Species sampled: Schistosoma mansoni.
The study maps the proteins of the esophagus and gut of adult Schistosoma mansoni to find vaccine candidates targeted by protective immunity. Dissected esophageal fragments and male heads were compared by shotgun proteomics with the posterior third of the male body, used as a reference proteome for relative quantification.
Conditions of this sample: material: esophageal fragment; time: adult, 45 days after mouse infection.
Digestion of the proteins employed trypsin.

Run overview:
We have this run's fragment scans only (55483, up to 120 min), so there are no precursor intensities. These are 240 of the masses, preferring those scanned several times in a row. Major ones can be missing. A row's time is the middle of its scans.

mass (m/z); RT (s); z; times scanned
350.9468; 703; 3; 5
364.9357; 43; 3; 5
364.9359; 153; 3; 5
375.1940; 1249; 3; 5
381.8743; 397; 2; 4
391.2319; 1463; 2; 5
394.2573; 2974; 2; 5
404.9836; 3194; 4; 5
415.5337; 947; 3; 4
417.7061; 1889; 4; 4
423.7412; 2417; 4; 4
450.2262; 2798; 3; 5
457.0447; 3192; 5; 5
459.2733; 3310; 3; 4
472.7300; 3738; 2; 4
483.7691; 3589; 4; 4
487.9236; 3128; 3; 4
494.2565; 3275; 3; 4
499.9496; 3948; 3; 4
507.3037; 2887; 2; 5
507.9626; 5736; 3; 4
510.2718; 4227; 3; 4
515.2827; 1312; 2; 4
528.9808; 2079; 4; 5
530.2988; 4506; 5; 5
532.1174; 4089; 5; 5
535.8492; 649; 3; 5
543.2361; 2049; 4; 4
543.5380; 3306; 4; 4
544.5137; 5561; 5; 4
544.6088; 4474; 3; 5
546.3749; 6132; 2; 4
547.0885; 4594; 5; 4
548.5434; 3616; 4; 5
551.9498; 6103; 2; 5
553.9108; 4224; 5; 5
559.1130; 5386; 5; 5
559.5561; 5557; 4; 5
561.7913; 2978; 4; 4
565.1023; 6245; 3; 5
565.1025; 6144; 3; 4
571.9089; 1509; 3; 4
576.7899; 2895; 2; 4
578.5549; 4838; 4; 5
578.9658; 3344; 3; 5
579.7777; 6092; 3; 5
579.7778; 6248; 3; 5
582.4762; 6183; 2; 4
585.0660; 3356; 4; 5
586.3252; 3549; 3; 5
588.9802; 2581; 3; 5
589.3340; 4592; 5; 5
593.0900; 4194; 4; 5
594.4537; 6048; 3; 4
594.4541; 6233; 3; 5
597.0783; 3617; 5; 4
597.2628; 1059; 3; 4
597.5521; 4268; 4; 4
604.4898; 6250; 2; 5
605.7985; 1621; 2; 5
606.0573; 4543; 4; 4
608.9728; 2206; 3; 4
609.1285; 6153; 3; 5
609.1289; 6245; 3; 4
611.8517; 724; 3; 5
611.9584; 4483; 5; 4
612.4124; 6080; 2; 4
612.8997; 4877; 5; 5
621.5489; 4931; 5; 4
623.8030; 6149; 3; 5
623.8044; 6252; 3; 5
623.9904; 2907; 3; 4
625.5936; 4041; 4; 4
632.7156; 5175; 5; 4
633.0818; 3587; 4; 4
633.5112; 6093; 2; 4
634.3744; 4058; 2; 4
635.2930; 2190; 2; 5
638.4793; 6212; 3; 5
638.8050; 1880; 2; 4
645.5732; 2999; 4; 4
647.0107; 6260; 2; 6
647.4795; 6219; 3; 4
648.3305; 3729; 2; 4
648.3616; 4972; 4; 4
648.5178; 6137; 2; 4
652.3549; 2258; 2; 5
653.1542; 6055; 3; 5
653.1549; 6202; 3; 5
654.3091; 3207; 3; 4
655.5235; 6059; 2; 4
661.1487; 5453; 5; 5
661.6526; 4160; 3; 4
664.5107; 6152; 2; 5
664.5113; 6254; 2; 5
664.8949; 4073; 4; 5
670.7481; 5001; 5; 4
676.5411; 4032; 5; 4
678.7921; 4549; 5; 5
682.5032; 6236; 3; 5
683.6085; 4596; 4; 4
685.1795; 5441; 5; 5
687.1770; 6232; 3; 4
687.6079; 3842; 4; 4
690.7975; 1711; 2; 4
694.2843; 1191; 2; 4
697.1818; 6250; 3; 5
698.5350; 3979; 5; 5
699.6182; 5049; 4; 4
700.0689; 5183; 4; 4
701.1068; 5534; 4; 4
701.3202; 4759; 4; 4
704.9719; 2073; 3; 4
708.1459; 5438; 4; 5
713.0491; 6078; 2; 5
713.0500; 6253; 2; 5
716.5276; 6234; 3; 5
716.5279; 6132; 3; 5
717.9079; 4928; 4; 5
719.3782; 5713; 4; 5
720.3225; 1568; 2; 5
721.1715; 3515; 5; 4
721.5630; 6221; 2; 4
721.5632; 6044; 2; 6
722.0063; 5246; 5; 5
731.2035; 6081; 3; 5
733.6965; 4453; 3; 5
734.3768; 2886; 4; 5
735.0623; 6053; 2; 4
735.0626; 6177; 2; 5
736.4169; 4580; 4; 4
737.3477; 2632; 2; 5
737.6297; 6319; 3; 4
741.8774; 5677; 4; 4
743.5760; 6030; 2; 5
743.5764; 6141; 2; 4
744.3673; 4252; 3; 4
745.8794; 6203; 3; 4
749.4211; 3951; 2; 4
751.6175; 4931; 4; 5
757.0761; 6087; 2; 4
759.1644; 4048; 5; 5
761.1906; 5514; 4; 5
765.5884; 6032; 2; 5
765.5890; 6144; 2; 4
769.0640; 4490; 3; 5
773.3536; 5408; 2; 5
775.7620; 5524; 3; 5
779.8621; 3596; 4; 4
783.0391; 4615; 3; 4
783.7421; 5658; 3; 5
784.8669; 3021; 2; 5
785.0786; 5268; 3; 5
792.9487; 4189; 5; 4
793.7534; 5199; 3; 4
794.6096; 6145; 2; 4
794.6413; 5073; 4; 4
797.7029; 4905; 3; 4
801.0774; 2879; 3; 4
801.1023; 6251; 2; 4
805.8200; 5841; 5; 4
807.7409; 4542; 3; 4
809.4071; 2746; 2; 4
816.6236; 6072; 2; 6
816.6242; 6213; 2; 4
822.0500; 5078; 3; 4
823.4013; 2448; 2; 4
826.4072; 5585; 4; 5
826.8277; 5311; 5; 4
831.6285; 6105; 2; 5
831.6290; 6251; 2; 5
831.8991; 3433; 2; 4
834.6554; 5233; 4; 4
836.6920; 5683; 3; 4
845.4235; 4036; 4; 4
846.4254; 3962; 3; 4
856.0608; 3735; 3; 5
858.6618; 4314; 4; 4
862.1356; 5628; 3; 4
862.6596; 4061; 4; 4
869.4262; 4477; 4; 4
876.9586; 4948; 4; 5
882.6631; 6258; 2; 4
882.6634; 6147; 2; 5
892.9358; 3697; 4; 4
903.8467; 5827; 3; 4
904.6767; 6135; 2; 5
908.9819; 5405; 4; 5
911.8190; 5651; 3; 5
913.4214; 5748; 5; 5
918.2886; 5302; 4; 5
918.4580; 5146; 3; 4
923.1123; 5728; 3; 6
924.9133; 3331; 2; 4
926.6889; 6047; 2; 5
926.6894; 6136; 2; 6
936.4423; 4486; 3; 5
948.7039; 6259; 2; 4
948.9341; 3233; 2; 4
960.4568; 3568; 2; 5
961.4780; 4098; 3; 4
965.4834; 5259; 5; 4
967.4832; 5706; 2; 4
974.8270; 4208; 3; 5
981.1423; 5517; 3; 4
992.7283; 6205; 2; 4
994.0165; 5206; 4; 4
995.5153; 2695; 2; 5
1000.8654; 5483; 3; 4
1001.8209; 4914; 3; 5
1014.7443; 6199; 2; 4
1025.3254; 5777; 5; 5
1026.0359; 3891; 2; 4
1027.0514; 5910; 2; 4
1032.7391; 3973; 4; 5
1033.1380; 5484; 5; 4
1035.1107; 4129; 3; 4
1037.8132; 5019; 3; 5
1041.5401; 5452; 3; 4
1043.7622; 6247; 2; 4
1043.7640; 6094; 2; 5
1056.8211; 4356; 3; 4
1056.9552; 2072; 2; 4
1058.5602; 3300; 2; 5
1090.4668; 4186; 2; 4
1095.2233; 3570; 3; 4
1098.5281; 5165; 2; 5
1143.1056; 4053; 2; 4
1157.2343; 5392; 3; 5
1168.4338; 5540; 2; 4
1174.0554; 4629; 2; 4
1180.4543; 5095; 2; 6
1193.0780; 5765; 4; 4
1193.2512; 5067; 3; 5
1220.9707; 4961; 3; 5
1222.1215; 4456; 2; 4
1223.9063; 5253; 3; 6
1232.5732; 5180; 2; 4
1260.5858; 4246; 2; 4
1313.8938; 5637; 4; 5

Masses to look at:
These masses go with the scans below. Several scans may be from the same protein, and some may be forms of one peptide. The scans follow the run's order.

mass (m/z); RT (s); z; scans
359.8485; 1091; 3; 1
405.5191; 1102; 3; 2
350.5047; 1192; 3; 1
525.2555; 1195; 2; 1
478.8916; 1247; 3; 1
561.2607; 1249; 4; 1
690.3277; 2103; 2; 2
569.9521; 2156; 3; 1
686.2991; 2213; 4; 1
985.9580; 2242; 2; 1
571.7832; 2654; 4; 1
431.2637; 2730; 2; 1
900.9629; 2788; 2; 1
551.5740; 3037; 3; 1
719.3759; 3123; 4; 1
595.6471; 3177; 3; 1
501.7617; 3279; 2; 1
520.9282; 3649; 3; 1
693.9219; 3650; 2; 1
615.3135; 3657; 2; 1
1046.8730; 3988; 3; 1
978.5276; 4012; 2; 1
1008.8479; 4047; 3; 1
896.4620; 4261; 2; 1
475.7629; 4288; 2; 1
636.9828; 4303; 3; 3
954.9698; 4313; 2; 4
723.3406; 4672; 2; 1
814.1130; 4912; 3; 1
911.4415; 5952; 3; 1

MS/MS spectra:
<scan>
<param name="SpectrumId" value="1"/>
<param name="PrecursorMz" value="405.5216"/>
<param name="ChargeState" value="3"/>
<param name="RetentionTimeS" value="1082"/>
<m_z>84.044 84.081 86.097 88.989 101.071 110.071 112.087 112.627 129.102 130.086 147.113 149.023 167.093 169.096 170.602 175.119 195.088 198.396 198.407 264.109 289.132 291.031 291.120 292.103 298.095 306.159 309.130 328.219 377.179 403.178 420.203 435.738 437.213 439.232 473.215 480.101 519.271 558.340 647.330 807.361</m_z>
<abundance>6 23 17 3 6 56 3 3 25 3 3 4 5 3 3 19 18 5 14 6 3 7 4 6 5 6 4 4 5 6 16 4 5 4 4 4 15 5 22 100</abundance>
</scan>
Peptide call: VNGHC[Carbamidomethyl]QVNMR [firm, 99%]
Protein: Putative collagen alpha chain (A0A5K4EV73)
Matched peaks:
* 84.044 = imm. Q-NH3
* 101.071 = imm. Q
* 110.071 = imm. H
* 112.087 = imm. R-NH3
* 167.093 = int GH-CO
* 175.119 = y1
* 195.088 = int GH
* 289.132 = y2-NH3
* 298.095 = int HC[Carbamidomethyl]
* 306.159 = y2
* 309.130 = int NGH
* 403.178 = y3-NH3
* 420.203 = y3
* 473.215 = int QVNM
* 519.271 = y4
* 647.330 = y5
* 807.361 = y6

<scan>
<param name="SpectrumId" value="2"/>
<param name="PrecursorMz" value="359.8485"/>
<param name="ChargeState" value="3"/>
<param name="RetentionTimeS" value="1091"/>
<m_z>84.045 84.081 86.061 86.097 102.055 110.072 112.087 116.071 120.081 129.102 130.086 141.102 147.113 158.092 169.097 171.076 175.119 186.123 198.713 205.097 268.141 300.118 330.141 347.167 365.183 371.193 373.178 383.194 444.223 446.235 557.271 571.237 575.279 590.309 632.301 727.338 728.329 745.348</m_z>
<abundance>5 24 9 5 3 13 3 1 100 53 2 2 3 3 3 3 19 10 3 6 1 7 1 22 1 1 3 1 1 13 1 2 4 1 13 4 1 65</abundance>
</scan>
Peptide call: FGKP[Oxidation]GEVGDR [fair, 75%]
Protein: Putative collagen alpha chain (A0A5K4EV73), if the peptide is right
Matched peaks:
* 84.045 = imm. E-H2O
* 84.081 = imm. K-NH3
* 102.055 = imm. E
* 112.087 = imm. R-NH3
* 120.081 = imm. F
* 158.092 = y1-NH3
* 171.076 = int P[Oxidation]G
* 175.119 = y1
* 186.123 = int GK
* 205.097 = b2
* 300.118 = int P[Oxidation]GE
* 330.141 = y3-NH3
* 347.167 = y3
* 373.178 = y7 2+
* 446.235 = b4
* 557.271 = y5-H2O
* 571.237 = int P[Oxidation]GEVGD
* 575.279 = y5
* 632.301 = b6
* 727.338 = y7-H2O
* 745.348 = y7

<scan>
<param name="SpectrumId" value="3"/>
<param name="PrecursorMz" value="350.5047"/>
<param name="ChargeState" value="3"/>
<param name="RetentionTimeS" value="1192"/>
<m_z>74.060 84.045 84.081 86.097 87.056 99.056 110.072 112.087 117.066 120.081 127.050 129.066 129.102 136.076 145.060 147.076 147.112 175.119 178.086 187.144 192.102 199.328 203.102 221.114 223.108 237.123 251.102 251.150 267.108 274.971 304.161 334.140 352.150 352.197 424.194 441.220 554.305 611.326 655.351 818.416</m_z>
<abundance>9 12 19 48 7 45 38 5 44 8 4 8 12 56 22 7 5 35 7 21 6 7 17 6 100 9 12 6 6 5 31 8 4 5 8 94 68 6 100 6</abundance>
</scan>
Peptide call: GSSYTLHER [firm, 99%]
Protein: Putative malic enzyme (A0A3Q0KMA4)
Matched peaks:
* 74.060 = imm. T
* 84.045 = imm. E-H2O
* 86.097 = imm. L/I
* 110.072 = imm. H
* 112.087 = imm. R-NH3
* 117.066 = a2
* 127.050 = b2-H2O
* 136.076 = imm. Y
* 145.060 = b2
* 175.119 = y1
* 221.114 = y3 2+
* 223.108 = int SY-CO
* 251.102 = int SY
* 251.150 = int LH
* 267.108 = int HE
* 304.161 = y2
* 334.140 = int SYT-H2O
* 352.150 = int SYT
* 352.197 = int TLH
* 424.194 = y3-NH3
* 441.220 = y3
* 554.305 = y4
* 655.351 = y5
* 818.416 = y6

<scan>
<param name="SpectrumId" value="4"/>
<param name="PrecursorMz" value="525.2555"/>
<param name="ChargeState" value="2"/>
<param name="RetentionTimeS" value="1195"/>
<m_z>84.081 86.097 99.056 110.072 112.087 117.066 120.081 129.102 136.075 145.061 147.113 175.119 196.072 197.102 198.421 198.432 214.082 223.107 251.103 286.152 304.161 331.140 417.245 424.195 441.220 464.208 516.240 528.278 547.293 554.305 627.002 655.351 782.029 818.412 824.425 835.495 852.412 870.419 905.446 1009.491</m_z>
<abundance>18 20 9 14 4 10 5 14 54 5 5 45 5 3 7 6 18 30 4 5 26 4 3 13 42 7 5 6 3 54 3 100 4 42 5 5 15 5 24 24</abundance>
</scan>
Same neutral mass as scan 3, in a different charge state and at about the same time. The peaks in common include scan 3's b2, y1, y2, y3, y4, y5 and y6.
Peptide call: GSSYTLHER [firm, 99%]
Protein: Putative malic enzyme (A0A3Q0KMA4)
Matched peaks:
* 86.097 = imm. L/I
* 110.072 = imm. H
* 112.087 = imm. R-NH3
* 117.066 = a2
* 136.075 = imm. Y
* 145.061 = b2
* 175.119 = y1
* 214.082 = b3-H2O
* 223.107 = int SY-CO
* 251.103 = int SY
* 286.152 = y2-H2O
* 304.161 = y2
* 424.195 = y3-NH3
* 441.220 = y3
* 554.305 = y4
* 655.351 = y5
* 818.412 = y6
* 905.446 = y7

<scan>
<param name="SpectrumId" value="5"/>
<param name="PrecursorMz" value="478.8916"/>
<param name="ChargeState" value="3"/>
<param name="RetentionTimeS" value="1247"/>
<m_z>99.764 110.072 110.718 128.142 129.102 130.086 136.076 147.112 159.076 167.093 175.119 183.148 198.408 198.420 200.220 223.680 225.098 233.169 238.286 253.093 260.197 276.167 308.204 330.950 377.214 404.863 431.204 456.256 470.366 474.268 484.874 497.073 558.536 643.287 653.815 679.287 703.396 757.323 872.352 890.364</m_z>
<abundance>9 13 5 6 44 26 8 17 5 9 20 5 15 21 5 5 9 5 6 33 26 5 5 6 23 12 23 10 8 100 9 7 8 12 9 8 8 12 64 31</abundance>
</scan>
Peptide call: EYRPDNDAPTTR [good, 90%]
Protein: Small ribosomal subunit protein mS31 (G4VQ06)
Matched peaks:
* 136.076 = imm. Y
* 175.119 = y1
* 276.167 = y2
* 377.214 = y3
* 431.204 = b3-H2O
* 456.256 = y4-H2O
* 474.268 = y4
* 643.287 = b5-H2O
* 757.323 = b6-H2O
* 872.352 = b7-H2O
* 890.364 = b7

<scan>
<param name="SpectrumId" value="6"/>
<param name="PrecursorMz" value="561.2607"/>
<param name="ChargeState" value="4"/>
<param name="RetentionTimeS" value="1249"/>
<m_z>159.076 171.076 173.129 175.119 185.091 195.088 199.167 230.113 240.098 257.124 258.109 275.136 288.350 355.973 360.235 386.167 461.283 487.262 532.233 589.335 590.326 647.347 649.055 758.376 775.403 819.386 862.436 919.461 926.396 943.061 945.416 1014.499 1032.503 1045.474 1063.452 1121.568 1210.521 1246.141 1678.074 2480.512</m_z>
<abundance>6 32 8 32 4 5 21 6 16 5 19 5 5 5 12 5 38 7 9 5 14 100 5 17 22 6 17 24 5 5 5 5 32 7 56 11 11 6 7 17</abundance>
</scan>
Peptide call: HGDRGPP[Oxidation]GDTGFP[Oxidation]GSQGETGKR [fair, 70%]
Protein: Putative collagen alpha chain (A0A5K4EV73), if the peptide is right
Matched peaks:
* 159.076 = int TG
* 171.076 = int P[Oxidation]G
* 175.119 = y1
* 195.088 = b2
* 240.098 = int P[Oxidation]GS-H2O
* 258.109 = int P[Oxidation]GS
* 360.235 = y3
* 386.167 = int P[Oxidation]GSQ
* 461.283 = y4
* 532.233 = b11 2+
* 590.326 = y5
* 647.347 = y6
* 758.376 = y7-NH3
* 775.403 = y7
* 862.436 = y8
* 919.461 = y9
* 1014.499 = y10-H2O
* 1032.503 = y10
* 1063.452 = b11
* 1210.521 = b12

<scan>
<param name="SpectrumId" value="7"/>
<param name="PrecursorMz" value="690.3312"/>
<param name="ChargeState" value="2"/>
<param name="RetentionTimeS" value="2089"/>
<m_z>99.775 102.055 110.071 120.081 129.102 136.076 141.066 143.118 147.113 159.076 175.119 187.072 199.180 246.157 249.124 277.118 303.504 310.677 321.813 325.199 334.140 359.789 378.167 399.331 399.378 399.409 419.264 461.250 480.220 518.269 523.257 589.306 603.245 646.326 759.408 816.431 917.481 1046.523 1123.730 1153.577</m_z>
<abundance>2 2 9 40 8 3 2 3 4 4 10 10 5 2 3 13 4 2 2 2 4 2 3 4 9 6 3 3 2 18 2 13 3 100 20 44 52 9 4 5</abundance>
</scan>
Peptide call: GEFETGIGAGGQTR [firm, 99%]
Protein: Eukaryotic release factor 3-related (Erfs) (Hbs1-like) (A0A5K4EMQ9)
Matched peaks:
* 102.055 = imm. E
* 120.081 = imm. F
* 159.076 = a2
* 175.119 = y1
* 187.072 = b2
* 249.124 = int EF-CO
* 277.118 = int EF
* 334.140 = b3
* 378.167 = int FET
* 461.250 = y4
* 518.269 = y5
* 589.306 = y6
* 603.245 = b6-H2O
* 646.326 = y7
* 759.408 = y8
* 816.431 = y9
* 917.481 = y10
* 1046.523 = y11

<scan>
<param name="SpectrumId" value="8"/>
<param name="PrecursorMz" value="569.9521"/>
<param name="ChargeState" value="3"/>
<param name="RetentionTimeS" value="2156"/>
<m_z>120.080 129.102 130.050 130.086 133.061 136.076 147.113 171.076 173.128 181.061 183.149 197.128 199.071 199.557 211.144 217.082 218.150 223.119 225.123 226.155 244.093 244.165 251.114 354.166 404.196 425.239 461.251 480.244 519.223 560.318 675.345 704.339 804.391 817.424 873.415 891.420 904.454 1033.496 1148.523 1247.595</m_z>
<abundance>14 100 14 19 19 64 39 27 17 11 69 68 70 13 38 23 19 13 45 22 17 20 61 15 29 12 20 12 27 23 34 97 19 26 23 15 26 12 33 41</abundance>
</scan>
Peptide call: [Acetyl]-AHPIVDESLGKDC[Carbamidomethyl]PK [firm, 99%]
Protein: Geranylgeranyl transferase type-2 subunit beta (G4VI00)
Matched peaks:
* 129.102 = y1-H2O
* 130.086 = y1-NH3
* 147.113 = y1
* 183.149 = int PI-CO
* 199.071 = int ES-H2O
* 211.144 = int PI
* 217.082 = int ES
* 223.119 = a2
* 226.155 = y2-H2O
* 244.165 = y2
* 251.114 = b2
* 404.196 = y3
* 425.239 = int PIVD
* 461.251 = b4
* 519.223 = y4
* 560.318 = b5
* 675.345 = b6
* 704.339 = y6
* 804.391 = b7
* 817.424 = y7
* 873.415 = b8-H2O
* 891.420 = b8
* 904.454 = y8
* 1033.496 = y9
* 1148.523 = y10
* 1247.595 = y11

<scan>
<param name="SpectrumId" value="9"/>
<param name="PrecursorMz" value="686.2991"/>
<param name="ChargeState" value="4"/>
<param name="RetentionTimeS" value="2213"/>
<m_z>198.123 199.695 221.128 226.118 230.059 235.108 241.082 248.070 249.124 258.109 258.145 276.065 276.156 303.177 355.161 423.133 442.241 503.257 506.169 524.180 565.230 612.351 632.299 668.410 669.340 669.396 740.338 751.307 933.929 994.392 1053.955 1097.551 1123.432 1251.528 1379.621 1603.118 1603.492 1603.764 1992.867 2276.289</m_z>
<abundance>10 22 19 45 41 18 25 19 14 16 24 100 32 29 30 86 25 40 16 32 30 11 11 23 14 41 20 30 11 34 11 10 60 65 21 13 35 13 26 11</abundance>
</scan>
Peptide call: C[Carbamidomethyl]DFTPQEEEQVKKENEWC[Carbamidomethyl]EEK [firm, 99%]
Protein: S-phase kinase-associated protein 1 (G4VGF4)
Matched peaks:
* 198.123 = int PQ-CO
* 221.128 = int FT-CO
* 226.118 = int PQ
* 248.070 = a2
* 249.124 = int FT
* 258.109 = int QE
* 258.145 = y2-H2O
* 276.065 = b2
* 276.156 = y2
* 355.161 = int PQE
* 423.133 = b3
* 506.169 = b4-H2O
* 524.180 = b4
* 565.230 = y4
* 740.338 = y17 3+
* 751.307 = y5
* 994.392 = y7
* 1123.432 = y8
* 1251.528 = y9
* 1379.621 = y10

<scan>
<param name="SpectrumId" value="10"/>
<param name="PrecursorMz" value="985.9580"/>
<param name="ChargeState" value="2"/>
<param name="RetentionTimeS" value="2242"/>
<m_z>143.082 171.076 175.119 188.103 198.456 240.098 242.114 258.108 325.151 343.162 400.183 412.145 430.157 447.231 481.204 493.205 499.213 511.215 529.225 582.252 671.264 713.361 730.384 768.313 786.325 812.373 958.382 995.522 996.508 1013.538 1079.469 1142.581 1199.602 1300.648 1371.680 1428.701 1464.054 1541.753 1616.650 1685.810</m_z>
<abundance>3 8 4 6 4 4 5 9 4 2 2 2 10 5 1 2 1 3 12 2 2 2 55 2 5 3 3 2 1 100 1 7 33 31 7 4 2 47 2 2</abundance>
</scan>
Peptide call: GDP[Oxidation]GSP[Oxidation]GATGEP[Oxidation]GLP[Oxidation]GLSGQR [fair, 70%]
Protein: Putative collagen alpha chain (A0A5K4EV73), if the peptide is right
Matched peaks:
* 143.082 = int P[Oxidation]G-CO
* 171.076 = int P[Oxidation]G
* 175.119 = y1
* 242.114 = int P[Oxidation]GA
* 258.108 = a3
* 343.162 = int P[Oxidation]GAT
* 400.183 = int P[Oxidation]GATG
* 412.145 = b5-H2O
* 430.157 = b5
* 447.231 = y4
* 499.213 = int P[Oxidation]GSP[Oxidation]GA
* 529.225 = int P[Oxidation]GATGE
* 671.264 = b8
* 713.361 = y7-NH3
* 730.384 = y7
* 958.382 = b11
* 995.522 = y10-H2O
* 996.508 = y10-NH3
* 1013.538 = y10
* 1142.581 = y11
* 1199.602 = y12
* 1300.648 = y13
* 1371.680 = y14
* 1428.701 = y15
* 1541.753 = y16
* 1685.810 = y18

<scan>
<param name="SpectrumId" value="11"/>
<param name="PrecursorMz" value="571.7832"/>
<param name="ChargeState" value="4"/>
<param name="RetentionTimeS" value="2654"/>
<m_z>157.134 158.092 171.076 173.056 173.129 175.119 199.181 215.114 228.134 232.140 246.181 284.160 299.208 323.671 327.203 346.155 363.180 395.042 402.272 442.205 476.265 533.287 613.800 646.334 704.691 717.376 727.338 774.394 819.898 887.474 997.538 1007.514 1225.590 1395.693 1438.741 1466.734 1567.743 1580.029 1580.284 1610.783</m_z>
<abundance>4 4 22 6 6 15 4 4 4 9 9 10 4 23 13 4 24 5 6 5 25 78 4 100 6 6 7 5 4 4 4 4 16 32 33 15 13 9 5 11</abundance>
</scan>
Peptide call: DGFRGNPGRPGNDGLPGMRGTR [tentative, 60%]
Protein: Putative collagen alpha chain (A0A5K4EV73), if the peptide is right
Matched peaks:
* 158.092 = y1-NH3
* 173.056 = b2
* 175.119 = y1
* 704.691 = y20 3+
* 774.394 = y7
* 887.474 = y8
* 1225.590 = b12
* 1466.734 = y14-NH3

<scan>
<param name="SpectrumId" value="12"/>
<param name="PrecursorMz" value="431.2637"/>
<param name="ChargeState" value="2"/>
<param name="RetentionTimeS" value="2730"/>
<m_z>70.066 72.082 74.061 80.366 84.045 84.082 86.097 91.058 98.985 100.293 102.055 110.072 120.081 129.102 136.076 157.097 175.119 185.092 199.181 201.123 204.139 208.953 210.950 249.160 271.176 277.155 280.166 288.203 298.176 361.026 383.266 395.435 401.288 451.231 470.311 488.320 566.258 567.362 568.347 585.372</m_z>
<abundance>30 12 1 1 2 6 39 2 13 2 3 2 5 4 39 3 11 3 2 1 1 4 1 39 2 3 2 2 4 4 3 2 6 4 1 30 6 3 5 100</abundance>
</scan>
Peptide call: YIPSLIR [firm, 99%]
Protein: Putative malic enzyme (A0A3Q0KMA4)
Matched peaks:
* 70.066 = imm. P
* 86.097 = imm. L/I
* 136.076 = imm. Y
* 157.097 = int PS-CO
* 175.119 = y1
* 185.092 = int PS
* 201.123 = int SL
* 249.160 = a2
* 271.176 = y2-NH3
* 277.155 = b2
* 280.166 = int IPS-H2O
* 288.203 = y2
* 298.176 = int IPS
* 401.288 = y3
* 470.311 = y4-H2O
* 488.320 = y4
* 567.362 = y5-H2O
* 568.347 = y5-NH3
* 585.372 = y5

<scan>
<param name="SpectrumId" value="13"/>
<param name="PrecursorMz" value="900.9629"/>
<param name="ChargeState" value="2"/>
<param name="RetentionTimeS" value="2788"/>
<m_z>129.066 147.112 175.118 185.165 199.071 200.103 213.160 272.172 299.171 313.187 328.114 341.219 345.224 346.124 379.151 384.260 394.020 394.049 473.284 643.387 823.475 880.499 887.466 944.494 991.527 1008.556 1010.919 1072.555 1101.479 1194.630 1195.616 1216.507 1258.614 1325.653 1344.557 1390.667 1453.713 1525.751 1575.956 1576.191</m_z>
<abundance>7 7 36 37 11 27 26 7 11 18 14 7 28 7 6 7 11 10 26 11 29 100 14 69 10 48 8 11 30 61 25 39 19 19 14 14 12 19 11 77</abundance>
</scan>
Peptide call: LVAGAMGEQGPM[Oxidation]GIQGIR [firm, 99%]
Protein: Putative collagen alpha chain (A0A5K4EV73)
Matched peaks:
* 175.118 = y1
* 185.165 = a2
* 200.103 = int AGA
* 213.160 = b2
* 299.171 = int GIQ
* 341.219 = b4
* 345.224 = y3
* 473.284 = y4
* 643.387 = y6
* 823.475 = y8-CH4SO
* 880.499 = y9-CH4SO
* 887.466 = y8
* 944.494 = y9
* 1008.556 = y10-CH4SO
* 1072.555 = y10
* 1258.614 = y12
* 1325.653 = y13-CH4SO
* 1453.713 = y15-CH4SO

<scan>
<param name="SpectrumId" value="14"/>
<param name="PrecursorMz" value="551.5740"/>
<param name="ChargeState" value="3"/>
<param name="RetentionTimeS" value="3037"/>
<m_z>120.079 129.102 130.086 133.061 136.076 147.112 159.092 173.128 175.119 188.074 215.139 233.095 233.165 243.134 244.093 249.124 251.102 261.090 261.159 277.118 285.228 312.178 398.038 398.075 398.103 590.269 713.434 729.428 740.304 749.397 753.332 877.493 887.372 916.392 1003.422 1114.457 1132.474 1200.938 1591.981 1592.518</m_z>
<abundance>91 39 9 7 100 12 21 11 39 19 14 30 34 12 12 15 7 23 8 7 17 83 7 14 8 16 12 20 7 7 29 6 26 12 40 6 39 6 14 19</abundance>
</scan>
Peptide call: MEFIESYYYDHR [firm, 99%]
Protein: Putative malic enzyme (A0A3Q0KMA4)
Matched peaks:
* 120.079 = imm. F
* 136.076 = imm. Y
* 175.119 = y1
* 215.139 = int IE-CO
* 233.095 = a2
* 233.165 = int FI-CO
* 243.134 = int IE
* 249.124 = int EF-CO
* 251.102 = int SY
* 261.090 = b2
* 261.159 = int FI
* 277.118 = int EF
* 312.178 = y2
* 590.269 = y4
* 753.332 = y5
* 916.392 = y6
* 1003.422 = y7
* 1114.457 = y8-H2O
* 1132.474 = y8

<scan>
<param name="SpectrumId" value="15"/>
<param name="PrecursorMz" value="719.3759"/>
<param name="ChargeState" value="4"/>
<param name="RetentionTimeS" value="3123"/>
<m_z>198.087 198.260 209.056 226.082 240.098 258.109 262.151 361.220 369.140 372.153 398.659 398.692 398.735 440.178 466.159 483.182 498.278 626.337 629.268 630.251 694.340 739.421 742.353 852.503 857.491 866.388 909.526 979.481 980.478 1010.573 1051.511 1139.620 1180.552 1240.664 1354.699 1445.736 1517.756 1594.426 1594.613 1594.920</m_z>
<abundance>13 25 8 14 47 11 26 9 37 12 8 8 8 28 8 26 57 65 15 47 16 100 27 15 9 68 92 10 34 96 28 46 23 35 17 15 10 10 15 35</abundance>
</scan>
Peptide call: QNEQFIKPIGTTYNTETGILQHVSR [firm, 99%]
Protein: Putative collagen alpha chain (A0A5K4EV73)
Matched peaks:
* 226.082 = b2-NH3
* 240.098 = int EQ-H2O
* 258.109 = int EQ
* 262.151 = y2
* 361.220 = y3
* 372.153 = b3
* 483.182 = b4-NH3
* 498.278 = y4
* 626.337 = y5
* 629.268 = b5-H2O
* 630.251 = b5-NH3
* 739.421 = y6
* 742.353 = b6-H2O
* 852.503 = y7
* 909.526 = y8
* 1010.573 = y9
* 1139.620 = y10
* 1240.664 = y11
* 1354.699 = y12

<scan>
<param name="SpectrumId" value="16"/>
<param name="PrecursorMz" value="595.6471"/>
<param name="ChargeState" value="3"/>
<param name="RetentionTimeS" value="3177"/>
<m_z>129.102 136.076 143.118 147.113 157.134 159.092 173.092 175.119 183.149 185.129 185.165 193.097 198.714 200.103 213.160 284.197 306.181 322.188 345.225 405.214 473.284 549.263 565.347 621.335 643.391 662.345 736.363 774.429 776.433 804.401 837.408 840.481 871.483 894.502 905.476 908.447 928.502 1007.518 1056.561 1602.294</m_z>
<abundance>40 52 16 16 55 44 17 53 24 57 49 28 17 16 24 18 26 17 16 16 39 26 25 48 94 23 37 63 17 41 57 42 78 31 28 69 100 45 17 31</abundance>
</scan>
Relative to scan 13, the neutral mass is about 15.99 Da lighter. The peaks in common include that scan's b2, y1, y3, y4 and y6. Shifted by that mass: scan 13's y8 to 871.483, y9 to 928.502, y10 to 1056.561.
Peptide call: LVAGAMGEQGPMGIQGIR [good, 90%]
Protein: Putative collagen alpha chain (A0A5K4EV73)
Matched peaks:
* 175.119 = y1
* 185.165 = a2
* 200.103 = int AGA
* 213.160 = b2
* 284.197 = b3
* 345.225 = y3
* 473.284 = y4
* 643.391 = y6
* 774.429 = y7
* 871.483 = y8
* 928.502 = y9
* 1056.561 = y10

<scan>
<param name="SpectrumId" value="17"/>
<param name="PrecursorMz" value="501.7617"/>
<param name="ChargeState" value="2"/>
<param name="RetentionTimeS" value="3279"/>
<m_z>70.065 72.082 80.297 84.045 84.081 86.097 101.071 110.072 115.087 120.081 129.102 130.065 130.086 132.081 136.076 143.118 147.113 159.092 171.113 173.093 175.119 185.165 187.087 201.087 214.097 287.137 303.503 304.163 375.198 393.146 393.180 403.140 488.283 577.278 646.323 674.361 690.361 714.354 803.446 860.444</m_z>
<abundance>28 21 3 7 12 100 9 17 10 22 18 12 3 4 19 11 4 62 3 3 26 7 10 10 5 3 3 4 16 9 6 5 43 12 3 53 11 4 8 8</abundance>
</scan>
Peptide call: AAWWLAER [firm, 99%]
Protein: Geranylgeranyl transferase type-2 subunit beta (G4VI00)
Matched peaks:
* 84.045 = imm. E-H2O
* 86.097 = imm. L/I
* 115.087 = a2
* 159.092 = imm. W
* 173.093 = int AE-CO
* 175.119 = y1
* 201.087 = int AE
* 287.137 = y2-NH3
* 304.163 = y2
* 375.198 = y3
* 488.283 = y4
* 674.361 = y5
* 860.444 = y6

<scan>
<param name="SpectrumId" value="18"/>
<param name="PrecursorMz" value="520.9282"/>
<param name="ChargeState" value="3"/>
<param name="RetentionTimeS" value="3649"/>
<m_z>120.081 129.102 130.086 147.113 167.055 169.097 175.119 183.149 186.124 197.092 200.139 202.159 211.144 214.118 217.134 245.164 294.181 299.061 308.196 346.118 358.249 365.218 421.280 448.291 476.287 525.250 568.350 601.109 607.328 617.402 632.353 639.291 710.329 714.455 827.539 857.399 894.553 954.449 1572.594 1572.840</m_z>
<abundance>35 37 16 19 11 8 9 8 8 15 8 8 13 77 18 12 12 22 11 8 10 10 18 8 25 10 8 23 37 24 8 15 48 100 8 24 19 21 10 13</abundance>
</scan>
Peptide call: KFSIMPFANC[Carbamidomethyl]FAK [firm, 99%]
Protein: Putative collagen alpha chain (A0A5K4EV73)
Matched peaks:
* 120.081 = imm. F
* 129.102 = y1-H2O
* 130.086 = y1-NH3
* 147.113 = y1
* 200.139 = y2-H2O
* 346.118 = int ANC[Carbamidomethyl]
* 365.218 = y3
* 448.291 = a4
* 476.287 = b4
* 525.250 = y4
* 607.328 = b5
* 639.291 = y5
* 710.329 = y6
* 857.399 = y7
* 954.449 = y8

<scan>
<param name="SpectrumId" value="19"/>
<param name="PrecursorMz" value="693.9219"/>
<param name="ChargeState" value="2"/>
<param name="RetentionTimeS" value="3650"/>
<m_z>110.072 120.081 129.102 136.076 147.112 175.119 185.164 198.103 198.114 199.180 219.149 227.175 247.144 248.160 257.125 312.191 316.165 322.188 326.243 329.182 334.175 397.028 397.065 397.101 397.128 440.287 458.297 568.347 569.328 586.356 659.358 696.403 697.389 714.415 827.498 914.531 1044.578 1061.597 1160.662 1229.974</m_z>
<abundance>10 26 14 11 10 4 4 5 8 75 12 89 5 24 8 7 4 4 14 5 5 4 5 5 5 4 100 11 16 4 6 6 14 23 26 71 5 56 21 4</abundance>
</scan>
Peptide call: LLVFSIQQPITK [firm, 99%]
Protein: Eukaryotic release factor 3-related (Erfs) (Hbs1-like) (A0A5K4EMQ9)
Matched peaks:
* 120.081 = imm. F
* 129.102 = y1-H2O
* 147.112 = y1
* 199.180 = a2
* 219.149 = int VF-CO
* 227.175 = b2
* 247.144 = int VF
* 248.160 = y2
* 257.125 = int QQ
* 312.191 = int PIT
* 316.165 = int VFS-H2O
* 326.243 = b3
* 329.182 = int SIQ
* 334.175 = int VFS
* 440.287 = y4-H2O
* 458.297 = y4
* 568.347 = y5-H2O
* 569.328 = y5-NH3
* 586.356 = y5
* 696.403 = y6-H2O
* 697.389 = y6-NH3
* 714.415 = y6
* 827.498 = y7
* 914.531 = y8
* 1044.578 = y9-NH3
* 1061.597 = y9
* 1160.662 = y10

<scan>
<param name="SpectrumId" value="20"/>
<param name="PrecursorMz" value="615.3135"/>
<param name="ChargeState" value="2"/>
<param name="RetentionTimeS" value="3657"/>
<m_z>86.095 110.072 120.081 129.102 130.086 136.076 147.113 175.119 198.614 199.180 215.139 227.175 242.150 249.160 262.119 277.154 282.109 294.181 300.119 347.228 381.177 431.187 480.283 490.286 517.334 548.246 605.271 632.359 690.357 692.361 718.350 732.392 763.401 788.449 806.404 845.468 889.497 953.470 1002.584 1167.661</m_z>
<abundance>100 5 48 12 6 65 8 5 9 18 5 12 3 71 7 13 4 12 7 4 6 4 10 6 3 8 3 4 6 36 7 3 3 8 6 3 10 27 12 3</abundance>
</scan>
Peptide call: YIFNPDSVFK [firm, 99%]
Protein: Eukaryotic release factor 3-related (Erfs) (Hbs1-like) (A0A5K4EMQ9)
Matched peaks:
* 86.095 = imm. L/I
* 120.081 = imm. F
* 129.102 = y1-H2O
* 130.086 = y1-NH3
* 136.076 = imm. Y
* 147.113 = y1
* 249.160 = a2
* 262.119 = int FN
* 277.154 = b2
* 282.109 = int PDS-H2O
* 294.181 = y2
* 300.119 = int PDS
* 480.283 = y4
* 692.361 = y6
* 806.404 = y7
* 953.470 = y8

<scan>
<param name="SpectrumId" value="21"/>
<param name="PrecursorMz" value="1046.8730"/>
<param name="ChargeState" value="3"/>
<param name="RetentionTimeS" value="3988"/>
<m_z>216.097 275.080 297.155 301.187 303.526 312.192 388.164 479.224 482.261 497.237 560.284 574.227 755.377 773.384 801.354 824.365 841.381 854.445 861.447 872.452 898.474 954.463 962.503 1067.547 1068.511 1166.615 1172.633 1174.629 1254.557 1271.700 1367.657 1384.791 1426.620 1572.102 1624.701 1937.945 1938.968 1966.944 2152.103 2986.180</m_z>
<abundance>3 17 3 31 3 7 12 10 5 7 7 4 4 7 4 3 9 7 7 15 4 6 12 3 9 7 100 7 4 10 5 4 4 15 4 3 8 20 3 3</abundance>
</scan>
Peptide call: NC[Carbamidomethyl]LGELNPERENTNILVPLTSTLC[Carbamidomethyl]VPGK [good, 90%]
Protein: Putative prefoldin subunit (A0A3Q0KHP7)
Matched peaks:
* 216.097 = int NT
* 275.080 = b2
* 301.187 = y3
* 312.192 = int PLT
* 388.164 = b3
* 560.284 = y5
* 574.227 = b5
* 801.354 = b7
* 861.447 = y8
* 962.503 = y9
* 1172.633 = y11
* 1271.700 = y12
* 1384.791 = y13
* 1624.701 = b14-NH3
* 1938.968 = a17
* 1966.944 = b17

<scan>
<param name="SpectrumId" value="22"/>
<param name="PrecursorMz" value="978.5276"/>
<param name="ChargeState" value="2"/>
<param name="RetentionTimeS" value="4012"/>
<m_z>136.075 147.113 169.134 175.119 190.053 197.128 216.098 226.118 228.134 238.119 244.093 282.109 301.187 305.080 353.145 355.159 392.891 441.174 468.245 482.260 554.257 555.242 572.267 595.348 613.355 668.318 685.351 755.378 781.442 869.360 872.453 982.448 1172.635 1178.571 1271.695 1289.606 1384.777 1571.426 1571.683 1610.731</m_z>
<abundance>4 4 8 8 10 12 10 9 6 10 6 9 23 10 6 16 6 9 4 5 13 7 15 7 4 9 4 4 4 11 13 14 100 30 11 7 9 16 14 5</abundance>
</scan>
Relative to scan 21, the neutral mass is about 1182.56 Da lighter. The peaks in common include that scan's y3, y11, y12 and y13.
Peptide call: ENTNILVPLTSTLC[Carbamidomethyl]VPGK [good, 90%]
Protein: Putative prefoldin subunit (A0A3Q0KHP7)
Matched peaks:
* 147.113 = y1
* 169.134 = int VP-CO
* 197.128 = int VP
* 216.098 = a2
* 228.134 = int NI
* 244.093 = b2
* 301.187 = y3
* 441.174 = b4-H2O
* 554.257 = b5-H2O
* 555.242 = b5-NH3
* 572.267 = b5
* 613.355 = int PLTSTL
* 668.318 = b6-NH3
* 685.351 = b6
* 1172.635 = y11
* 1271.695 = y12
* 1384.777 = y13

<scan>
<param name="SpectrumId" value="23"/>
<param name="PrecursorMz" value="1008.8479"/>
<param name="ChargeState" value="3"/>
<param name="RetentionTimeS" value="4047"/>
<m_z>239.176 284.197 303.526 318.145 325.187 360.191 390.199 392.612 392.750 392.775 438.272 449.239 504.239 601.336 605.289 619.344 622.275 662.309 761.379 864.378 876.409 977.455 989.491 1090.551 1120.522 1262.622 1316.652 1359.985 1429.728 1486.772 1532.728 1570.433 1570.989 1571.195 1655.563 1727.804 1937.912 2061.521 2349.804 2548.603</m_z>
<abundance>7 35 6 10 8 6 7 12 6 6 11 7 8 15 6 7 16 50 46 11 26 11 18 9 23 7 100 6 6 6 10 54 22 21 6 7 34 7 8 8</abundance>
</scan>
Peptide call: AVLYTALGGLQPNHC[Carbamidomethyl]LPVMLDVGTNNEK [good, 90%]
Protein: Putative malic enzyme (A0A3Q0KMA4)
Matched peaks:
* 284.197 = b3
* 390.199 = y3
* 449.239 = int LYTA
* 504.239 = y4
* 601.336 = b6-H2O
* 605.289 = y5
* 619.344 = b6
* 622.275 = int PNHC[Carbamidomethyl]L
* 662.309 = y6
* 761.379 = y7
* 876.409 = y8
* 989.491 = y9
* 1120.522 = y10
* 1316.652 = y12
* 1429.728 = y13
* 1937.912 = y17

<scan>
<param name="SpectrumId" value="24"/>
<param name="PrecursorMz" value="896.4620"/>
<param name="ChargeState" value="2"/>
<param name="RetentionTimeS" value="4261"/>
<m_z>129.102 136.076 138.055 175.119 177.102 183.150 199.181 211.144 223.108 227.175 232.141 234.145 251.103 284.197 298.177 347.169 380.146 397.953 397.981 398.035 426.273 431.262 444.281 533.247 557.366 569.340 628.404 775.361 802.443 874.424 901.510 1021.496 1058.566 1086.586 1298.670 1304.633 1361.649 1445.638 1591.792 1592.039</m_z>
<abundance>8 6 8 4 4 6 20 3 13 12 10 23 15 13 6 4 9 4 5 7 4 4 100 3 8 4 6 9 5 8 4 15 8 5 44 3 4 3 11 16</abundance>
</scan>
Peptide call: ILGFGDMGANGMAIPLSK [firm, 99%]
Protein: Putative malic enzyme (A0A3Q0KMA4)
Matched peaks:
* 129.102 = y1-H2O
* 183.150 = int IP-CO
* 199.181 = a2
* 211.144 = int IP
* 227.175 = b2
* 234.145 = y2
* 284.197 = b3
* 298.177 = int PLS
* 426.273 = y4-H2O
* 431.262 = b4
* 444.281 = y4
* 557.366 = y5
* 628.404 = y6
* 1058.566 = y11
* 1304.633 = y13
* 1361.649 = y14

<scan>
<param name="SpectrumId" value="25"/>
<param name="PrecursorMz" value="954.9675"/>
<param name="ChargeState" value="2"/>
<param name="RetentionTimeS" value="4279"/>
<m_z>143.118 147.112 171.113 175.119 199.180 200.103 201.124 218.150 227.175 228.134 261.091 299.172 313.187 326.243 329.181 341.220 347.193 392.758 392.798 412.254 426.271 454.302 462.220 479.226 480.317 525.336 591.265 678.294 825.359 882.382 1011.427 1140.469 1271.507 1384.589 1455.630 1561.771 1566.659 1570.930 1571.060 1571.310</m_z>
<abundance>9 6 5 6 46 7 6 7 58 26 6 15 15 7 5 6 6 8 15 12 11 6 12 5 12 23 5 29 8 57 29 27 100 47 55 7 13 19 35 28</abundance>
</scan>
Peptide call: LLVQAIMEEGFSEDEAK [firm, 99%]
Protein: Putative malic enzyme (A0A3Q0KMA4)
Matched peaks:
* 147.112 = y1
* 199.180 = a2
* 200.103 = int QA
* 201.124 = y2-NH3
* 218.150 = y2
* 227.175 = b2
* 228.134 = int VQ
* 261.091 = int ME
* 299.172 = int VQA
* 313.187 = int QAI
* 326.243 = b3
* 329.181 = y3-H2O
* 341.220 = int LVQ
* 347.193 = y3
* 412.254 = int LVQA
* 454.302 = b4
* 462.220 = y4
* 525.336 = b5
* 591.265 = y5
* 678.294 = y6
* 825.359 = y7
* 882.382 = y8
* 1011.427 = y9
* 1140.469 = y10
* 1271.507 = y11
* 1384.589 = y12
* 1455.630 = y13
* 1566.659 = y14-NH3

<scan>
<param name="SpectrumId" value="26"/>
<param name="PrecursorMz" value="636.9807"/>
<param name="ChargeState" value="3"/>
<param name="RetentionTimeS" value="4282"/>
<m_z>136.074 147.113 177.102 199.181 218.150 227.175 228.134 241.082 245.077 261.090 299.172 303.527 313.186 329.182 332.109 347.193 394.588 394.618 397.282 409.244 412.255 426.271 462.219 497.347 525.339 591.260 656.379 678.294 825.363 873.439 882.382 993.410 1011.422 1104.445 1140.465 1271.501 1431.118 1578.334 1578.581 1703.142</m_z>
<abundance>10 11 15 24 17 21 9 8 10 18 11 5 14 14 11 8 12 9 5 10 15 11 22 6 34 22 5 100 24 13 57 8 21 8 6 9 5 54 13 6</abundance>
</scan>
The same neutral mass as scan 25, at another charge and at about the same time. The peaks in common include that scan's y4, y5, y6, y7, y8, y9, y10 and y11.
Peptide call: LLVQAIMEEGFSEDEAK [firm, 99%]
Protein: Putative malic enzyme (A0A3Q0KMA4)
Matched peaks:
* 147.113 = y1
* 199.181 = a2
* 218.150 = y2
* 227.175 = b2
* 228.134 = int VQ
* 245.077 = int ED
* 261.090 = int ME
* 299.172 = int VQA
* 313.186 = int QAI
* 329.182 = y3-H2O
* 332.109 = int SED
* 347.193 = y3
* 412.255 = int LVQA
* 462.219 = y4
* 497.347 = a5
* 525.339 = b5
* 591.260 = y5
* 678.294 = y6
* 825.363 = y7
* 882.382 = y8
* 993.410 = y9-H2O
* 1011.422 = y9
* 1140.465 = y10
* 1271.501 = y11

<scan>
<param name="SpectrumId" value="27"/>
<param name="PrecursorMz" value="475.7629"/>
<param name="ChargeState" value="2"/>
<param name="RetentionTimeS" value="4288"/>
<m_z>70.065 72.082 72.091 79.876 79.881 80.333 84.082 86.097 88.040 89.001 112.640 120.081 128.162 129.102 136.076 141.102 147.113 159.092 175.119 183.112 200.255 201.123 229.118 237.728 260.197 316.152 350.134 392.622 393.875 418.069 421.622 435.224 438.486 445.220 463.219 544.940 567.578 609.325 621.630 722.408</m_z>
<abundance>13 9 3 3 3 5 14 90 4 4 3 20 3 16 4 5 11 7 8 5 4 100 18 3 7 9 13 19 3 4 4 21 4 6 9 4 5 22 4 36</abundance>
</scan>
Peptide call: DLLSDFIK [good, 90%]
Protein: Small ribosomal subunit protein mS31 (G4VQ06)
Matched peaks:
* 84.082 = imm. K-NH3
* 86.097 = imm. L/I
* 88.040 = a1
* 120.081 = imm. F
* 129.102 = y1-H2O
* 147.113 = y1
* 201.123 = a2
* 229.118 = b2
* 260.197 = y2
* 316.152 = int LSD
* 350.134 = int SDF
* 463.219 = int LSDF
* 609.325 = y5
* 722.408 = y6

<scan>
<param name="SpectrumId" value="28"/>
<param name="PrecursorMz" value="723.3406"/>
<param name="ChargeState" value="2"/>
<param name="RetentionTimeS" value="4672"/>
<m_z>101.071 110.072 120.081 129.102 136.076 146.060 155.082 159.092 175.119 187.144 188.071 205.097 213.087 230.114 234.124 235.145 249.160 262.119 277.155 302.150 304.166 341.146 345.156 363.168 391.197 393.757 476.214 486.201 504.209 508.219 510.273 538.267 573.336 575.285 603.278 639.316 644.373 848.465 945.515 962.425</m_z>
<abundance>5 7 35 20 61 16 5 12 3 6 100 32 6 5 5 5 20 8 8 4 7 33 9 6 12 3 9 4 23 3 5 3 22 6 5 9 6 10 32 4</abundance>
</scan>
Peptide call: YINFTPDQYVW [firm, 99%]
Protein: Putative malic enzyme (A0A3Q0KMA4)
Matched peaks:
* 101.071 = imm. Q
* 120.081 = imm. F
* 136.076 = imm. Y
* 159.092 = imm. W
* 205.097 = y1
* 249.160 = a2
* 277.155 = b2
* 304.166 = y2
* 341.146 = int PDQ
* 345.156 = int NFT-H2O
* 363.168 = int NFT
* 391.197 = b3
* 504.209 = int PDQY
* 510.273 = a4
* 538.267 = b4
* 603.278 = int PDQYV
* 639.316 = b5
* 962.425 = b8-NH3
Further peaks fit a co-eluting peptide: KLAVNMVPFPRLHFFM[Oxidation]PGFAPLTSR, charge 4, m/z 723.14; its peaks: y1 175.119, y5 573.336, y6 644.373, y8 848.465, y9 945.515

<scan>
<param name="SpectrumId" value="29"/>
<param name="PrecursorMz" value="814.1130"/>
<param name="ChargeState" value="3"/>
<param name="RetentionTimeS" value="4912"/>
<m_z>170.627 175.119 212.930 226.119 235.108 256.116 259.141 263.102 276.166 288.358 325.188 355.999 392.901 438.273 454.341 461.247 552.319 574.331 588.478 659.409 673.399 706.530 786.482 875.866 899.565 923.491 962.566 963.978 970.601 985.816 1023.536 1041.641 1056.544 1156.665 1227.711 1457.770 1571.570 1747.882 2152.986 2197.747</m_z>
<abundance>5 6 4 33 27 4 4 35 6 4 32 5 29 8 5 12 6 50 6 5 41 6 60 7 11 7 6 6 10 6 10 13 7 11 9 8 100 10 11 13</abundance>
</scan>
Peptide call: DFVPQVIGGATQADAALLVINATR [firm, 99%]
Protein: Eukaryotic release factor 3-related (Erfs) (Hbs1-like) (A0A5K4EMQ9)
Matched peaks:
* 175.119 = y1
* 226.119 = int PQ
* 235.108 = a2
* 259.141 = y2-NH3
* 263.102 = b2
* 276.166 = y2
* 325.188 = int VPQ
* 438.273 = int PQVI
* 461.247 = y4
* 574.331 = y5
* 673.399 = y6
* 786.482 = y7
* 899.565 = y8
* 970.601 = y9
* 1041.641 = y10
* 1156.665 = y11
* 1227.711 = y12

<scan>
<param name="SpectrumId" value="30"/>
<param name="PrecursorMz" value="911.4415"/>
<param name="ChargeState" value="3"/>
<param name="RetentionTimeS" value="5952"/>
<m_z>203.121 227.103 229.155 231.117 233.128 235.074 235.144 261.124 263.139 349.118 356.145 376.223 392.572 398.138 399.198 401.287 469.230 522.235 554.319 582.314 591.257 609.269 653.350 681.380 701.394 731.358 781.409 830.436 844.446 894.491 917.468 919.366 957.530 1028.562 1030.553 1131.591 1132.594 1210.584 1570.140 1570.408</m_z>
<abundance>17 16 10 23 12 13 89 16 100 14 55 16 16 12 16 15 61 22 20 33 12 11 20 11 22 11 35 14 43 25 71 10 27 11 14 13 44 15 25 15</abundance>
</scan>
Peptide call: VYLPEELLAQLSNDPYFNSM[Oxidation]YLP [fair, 65%] / VYLPEELLAQLSNDP[Oxidation]YFNSMYLP [speculative, 20%]
Protein: Uncharacterized protein (A0A5K4FBY5)
Matched peaks (first sequence):
* 229.155 = y2
* 235.144 = a2
* 263.139 = b2
* 349.118 = int NSM[Oxidation]
* 356.145 = int PEE
* 376.223 = b3
* 398.138 = int SM[Oxidation]Y
* 469.230 = int LPEE
* 522.235 = int PYFN
* 582.314 = int PEELL
* 609.269 = int PYFNS
* 653.350 = int PEELLA
* 731.358 = b6
* 844.446 = b7
* 957.530 = b8
* 1028.562 = b9

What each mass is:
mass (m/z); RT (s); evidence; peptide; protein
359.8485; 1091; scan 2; FGKP[Oxidation]GEVGDR (uncertain); Putative collagen alpha chain (A0A5K4EV73), if the peptide is right
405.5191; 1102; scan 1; VNGHC[Carbamidomethyl]QVNMR; Putative collagen alpha chain (A0A5K4EV73)
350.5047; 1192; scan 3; GSSYTLHER; Putative malic enzyme (A0A3Q0KMA4)
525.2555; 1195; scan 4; GSSYTLHER; Putative malic enzyme (A0A3Q0KMA4)
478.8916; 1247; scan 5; EYRPDNDAPTTR; Small ribosomal subunit protein mS31 (G4VQ06)
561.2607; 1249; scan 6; HGDRGPP[Oxidation]GDTGFP[Oxidation]GSQGETGKR (uncertain); Putative collagen alpha chain (A0A5K4EV73), if the peptide is right
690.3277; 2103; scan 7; GEFETGIGAGGQTR; Eukaryotic release factor 3-related (Erfs) (Hbs1-like) (A0A5K4EMQ9)
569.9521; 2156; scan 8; [Acetyl]-AHPIVDESLGKDC[Carbamidomethyl]PK; Geranylgeranyl transferase type-2 subunit beta (G4VI00)
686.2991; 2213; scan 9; C[Carbamidomethyl]DFTPQEEEQVKKENEWC[Carbamidomethyl]EEK; S-phase kinase-associated protein 1 (G4VGF4)
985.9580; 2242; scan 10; GDP[Oxidation]GSP[Oxidation]GATGEP[Oxidation]GLP[Oxidation]GLSGQR (uncertain); Putative collagen alpha chain (A0A5K4EV73), if the peptide is right
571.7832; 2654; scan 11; DGFRGNPGRPGNDGLPGMRGTR (uncertain); Putative collagen alpha chain (A0A5K4EV73), if the peptide is right
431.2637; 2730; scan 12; YIPSLIR; Putative malic enzyme (A0A3Q0KMA4)
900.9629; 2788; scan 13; LVAGAMGEQGPM[Oxidation]GIQGIR; Putative collagen alpha chain (A0A5K4EV73)
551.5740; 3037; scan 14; MEFIESYYYDHR; Putative malic enzyme (A0A3Q0KMA4)
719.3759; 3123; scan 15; QNEQFIKPIGTTYNTETGILQHVSR; Putative collagen alpha chain (A0A5K4EV73)
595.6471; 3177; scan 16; LVAGAMGEQGPMGIQGIR; Putative collagen alpha chain (A0A5K4EV73)
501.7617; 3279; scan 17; AAWWLAER; Geranylgeranyl transferase type-2 subunit beta (G4VI00)
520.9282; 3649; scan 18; KFSIMPFANC[Carbamidomethyl]FAK; Putative collagen alpha chain (A0A5K4EV73)
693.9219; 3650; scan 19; LLVFSIQQPITK; Eukaryotic release factor 3-related (Erfs) (Hbs1-like) (A0A5K4EMQ9)
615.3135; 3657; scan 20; YIFNPDSVFK; Eukaryotic release factor 3-related (Erfs) (Hbs1-like) (A0A5K4EMQ9)
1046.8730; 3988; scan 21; NC[Carbamidomethyl]LGELNPERENTNILVPLTSTLC[Carbamidomethyl]VPGK; Putative prefoldin subunit (A0A3Q0KHP7)
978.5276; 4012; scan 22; ENTNILVPLTSTLC[Carbamidomethyl]VPGK; Putative prefoldin subunit (A0A3Q0KHP7)
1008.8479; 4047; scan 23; AVLYTALGGLQPNHC[Carbamidomethyl]LPVMLDVGTNNEK; Putative malic enzyme (A0A3Q0KMA4)
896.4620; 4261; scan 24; ILGFGDMGANGMAIPLSK; Putative malic enzyme (A0A3Q0KMA4)
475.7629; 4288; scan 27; DLLSDFIK; Small ribosomal subunit protein mS31 (G4VQ06)
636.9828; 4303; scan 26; LLVQAIMEEGFSEDEAK; Putative malic enzyme (A0A3Q0KMA4)
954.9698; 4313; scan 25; LLVQAIMEEGFSEDEAK; Putative malic enzyme (A0A3Q0KMA4)
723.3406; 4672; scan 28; YINFTPDQYVW; Putative malic enzyme (A0A3Q0KMA4)
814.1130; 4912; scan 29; DFVPQVIGGATQADAALLVINATR; Eukaryotic release factor 3-related (Erfs) (Hbs1-like) (A0A5K4EMQ9)
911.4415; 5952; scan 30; VYLPEELLAQLSNDPYFNSM[Oxidation]YLP (site uncertain); Uncharacterized protein (A0A5K4FBY5)

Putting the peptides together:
- Scans 1, 13, 15, 16 and 18: 4 peptides of Putative collagen alpha chain (A0A5K4EV73). These scans cover residues 1030-1047, 1580-1602 and 1724-1748 of its 1761 residues. Scans 2, 6, 10 and 11 may belong here too.
- Scans 3, 4, 12, 14, 23, 24, 25, 26 and 28: 7 peptides of Putative malic enzyme (A0A3Q0KMA4). These scans cover residues 5-11, 32-40, 161-206, 317-333 and 542-564 of its 564 residues.
- Scans 5 and 27: 2 peptides of Small ribosomal subunit protein mS31 (G4VQ06). These scans cover residues 68-87 of its 251 residues.
- Scans 7, 19, 20 and 29: 4 peptides of Eukaryotic release factor 3-related (Erfs) (Hbs1-like) (A0A5K4EMQ9). These scans cover residues 40-49, 495-532 and 772-783 of its 879 residues.
- Scans 8 and 17: 2 peptides of Geranylgeranyl transferase type-2 subunit beta (G4VI00). These scans cover residues 2-16 and 213-220 of its 358 residues.
- Scans 21 and 22: 2 peptides of Putative prefoldin subunit (A0A3Q0KHP7). These scans cover residues 49-76 of its 152 residues.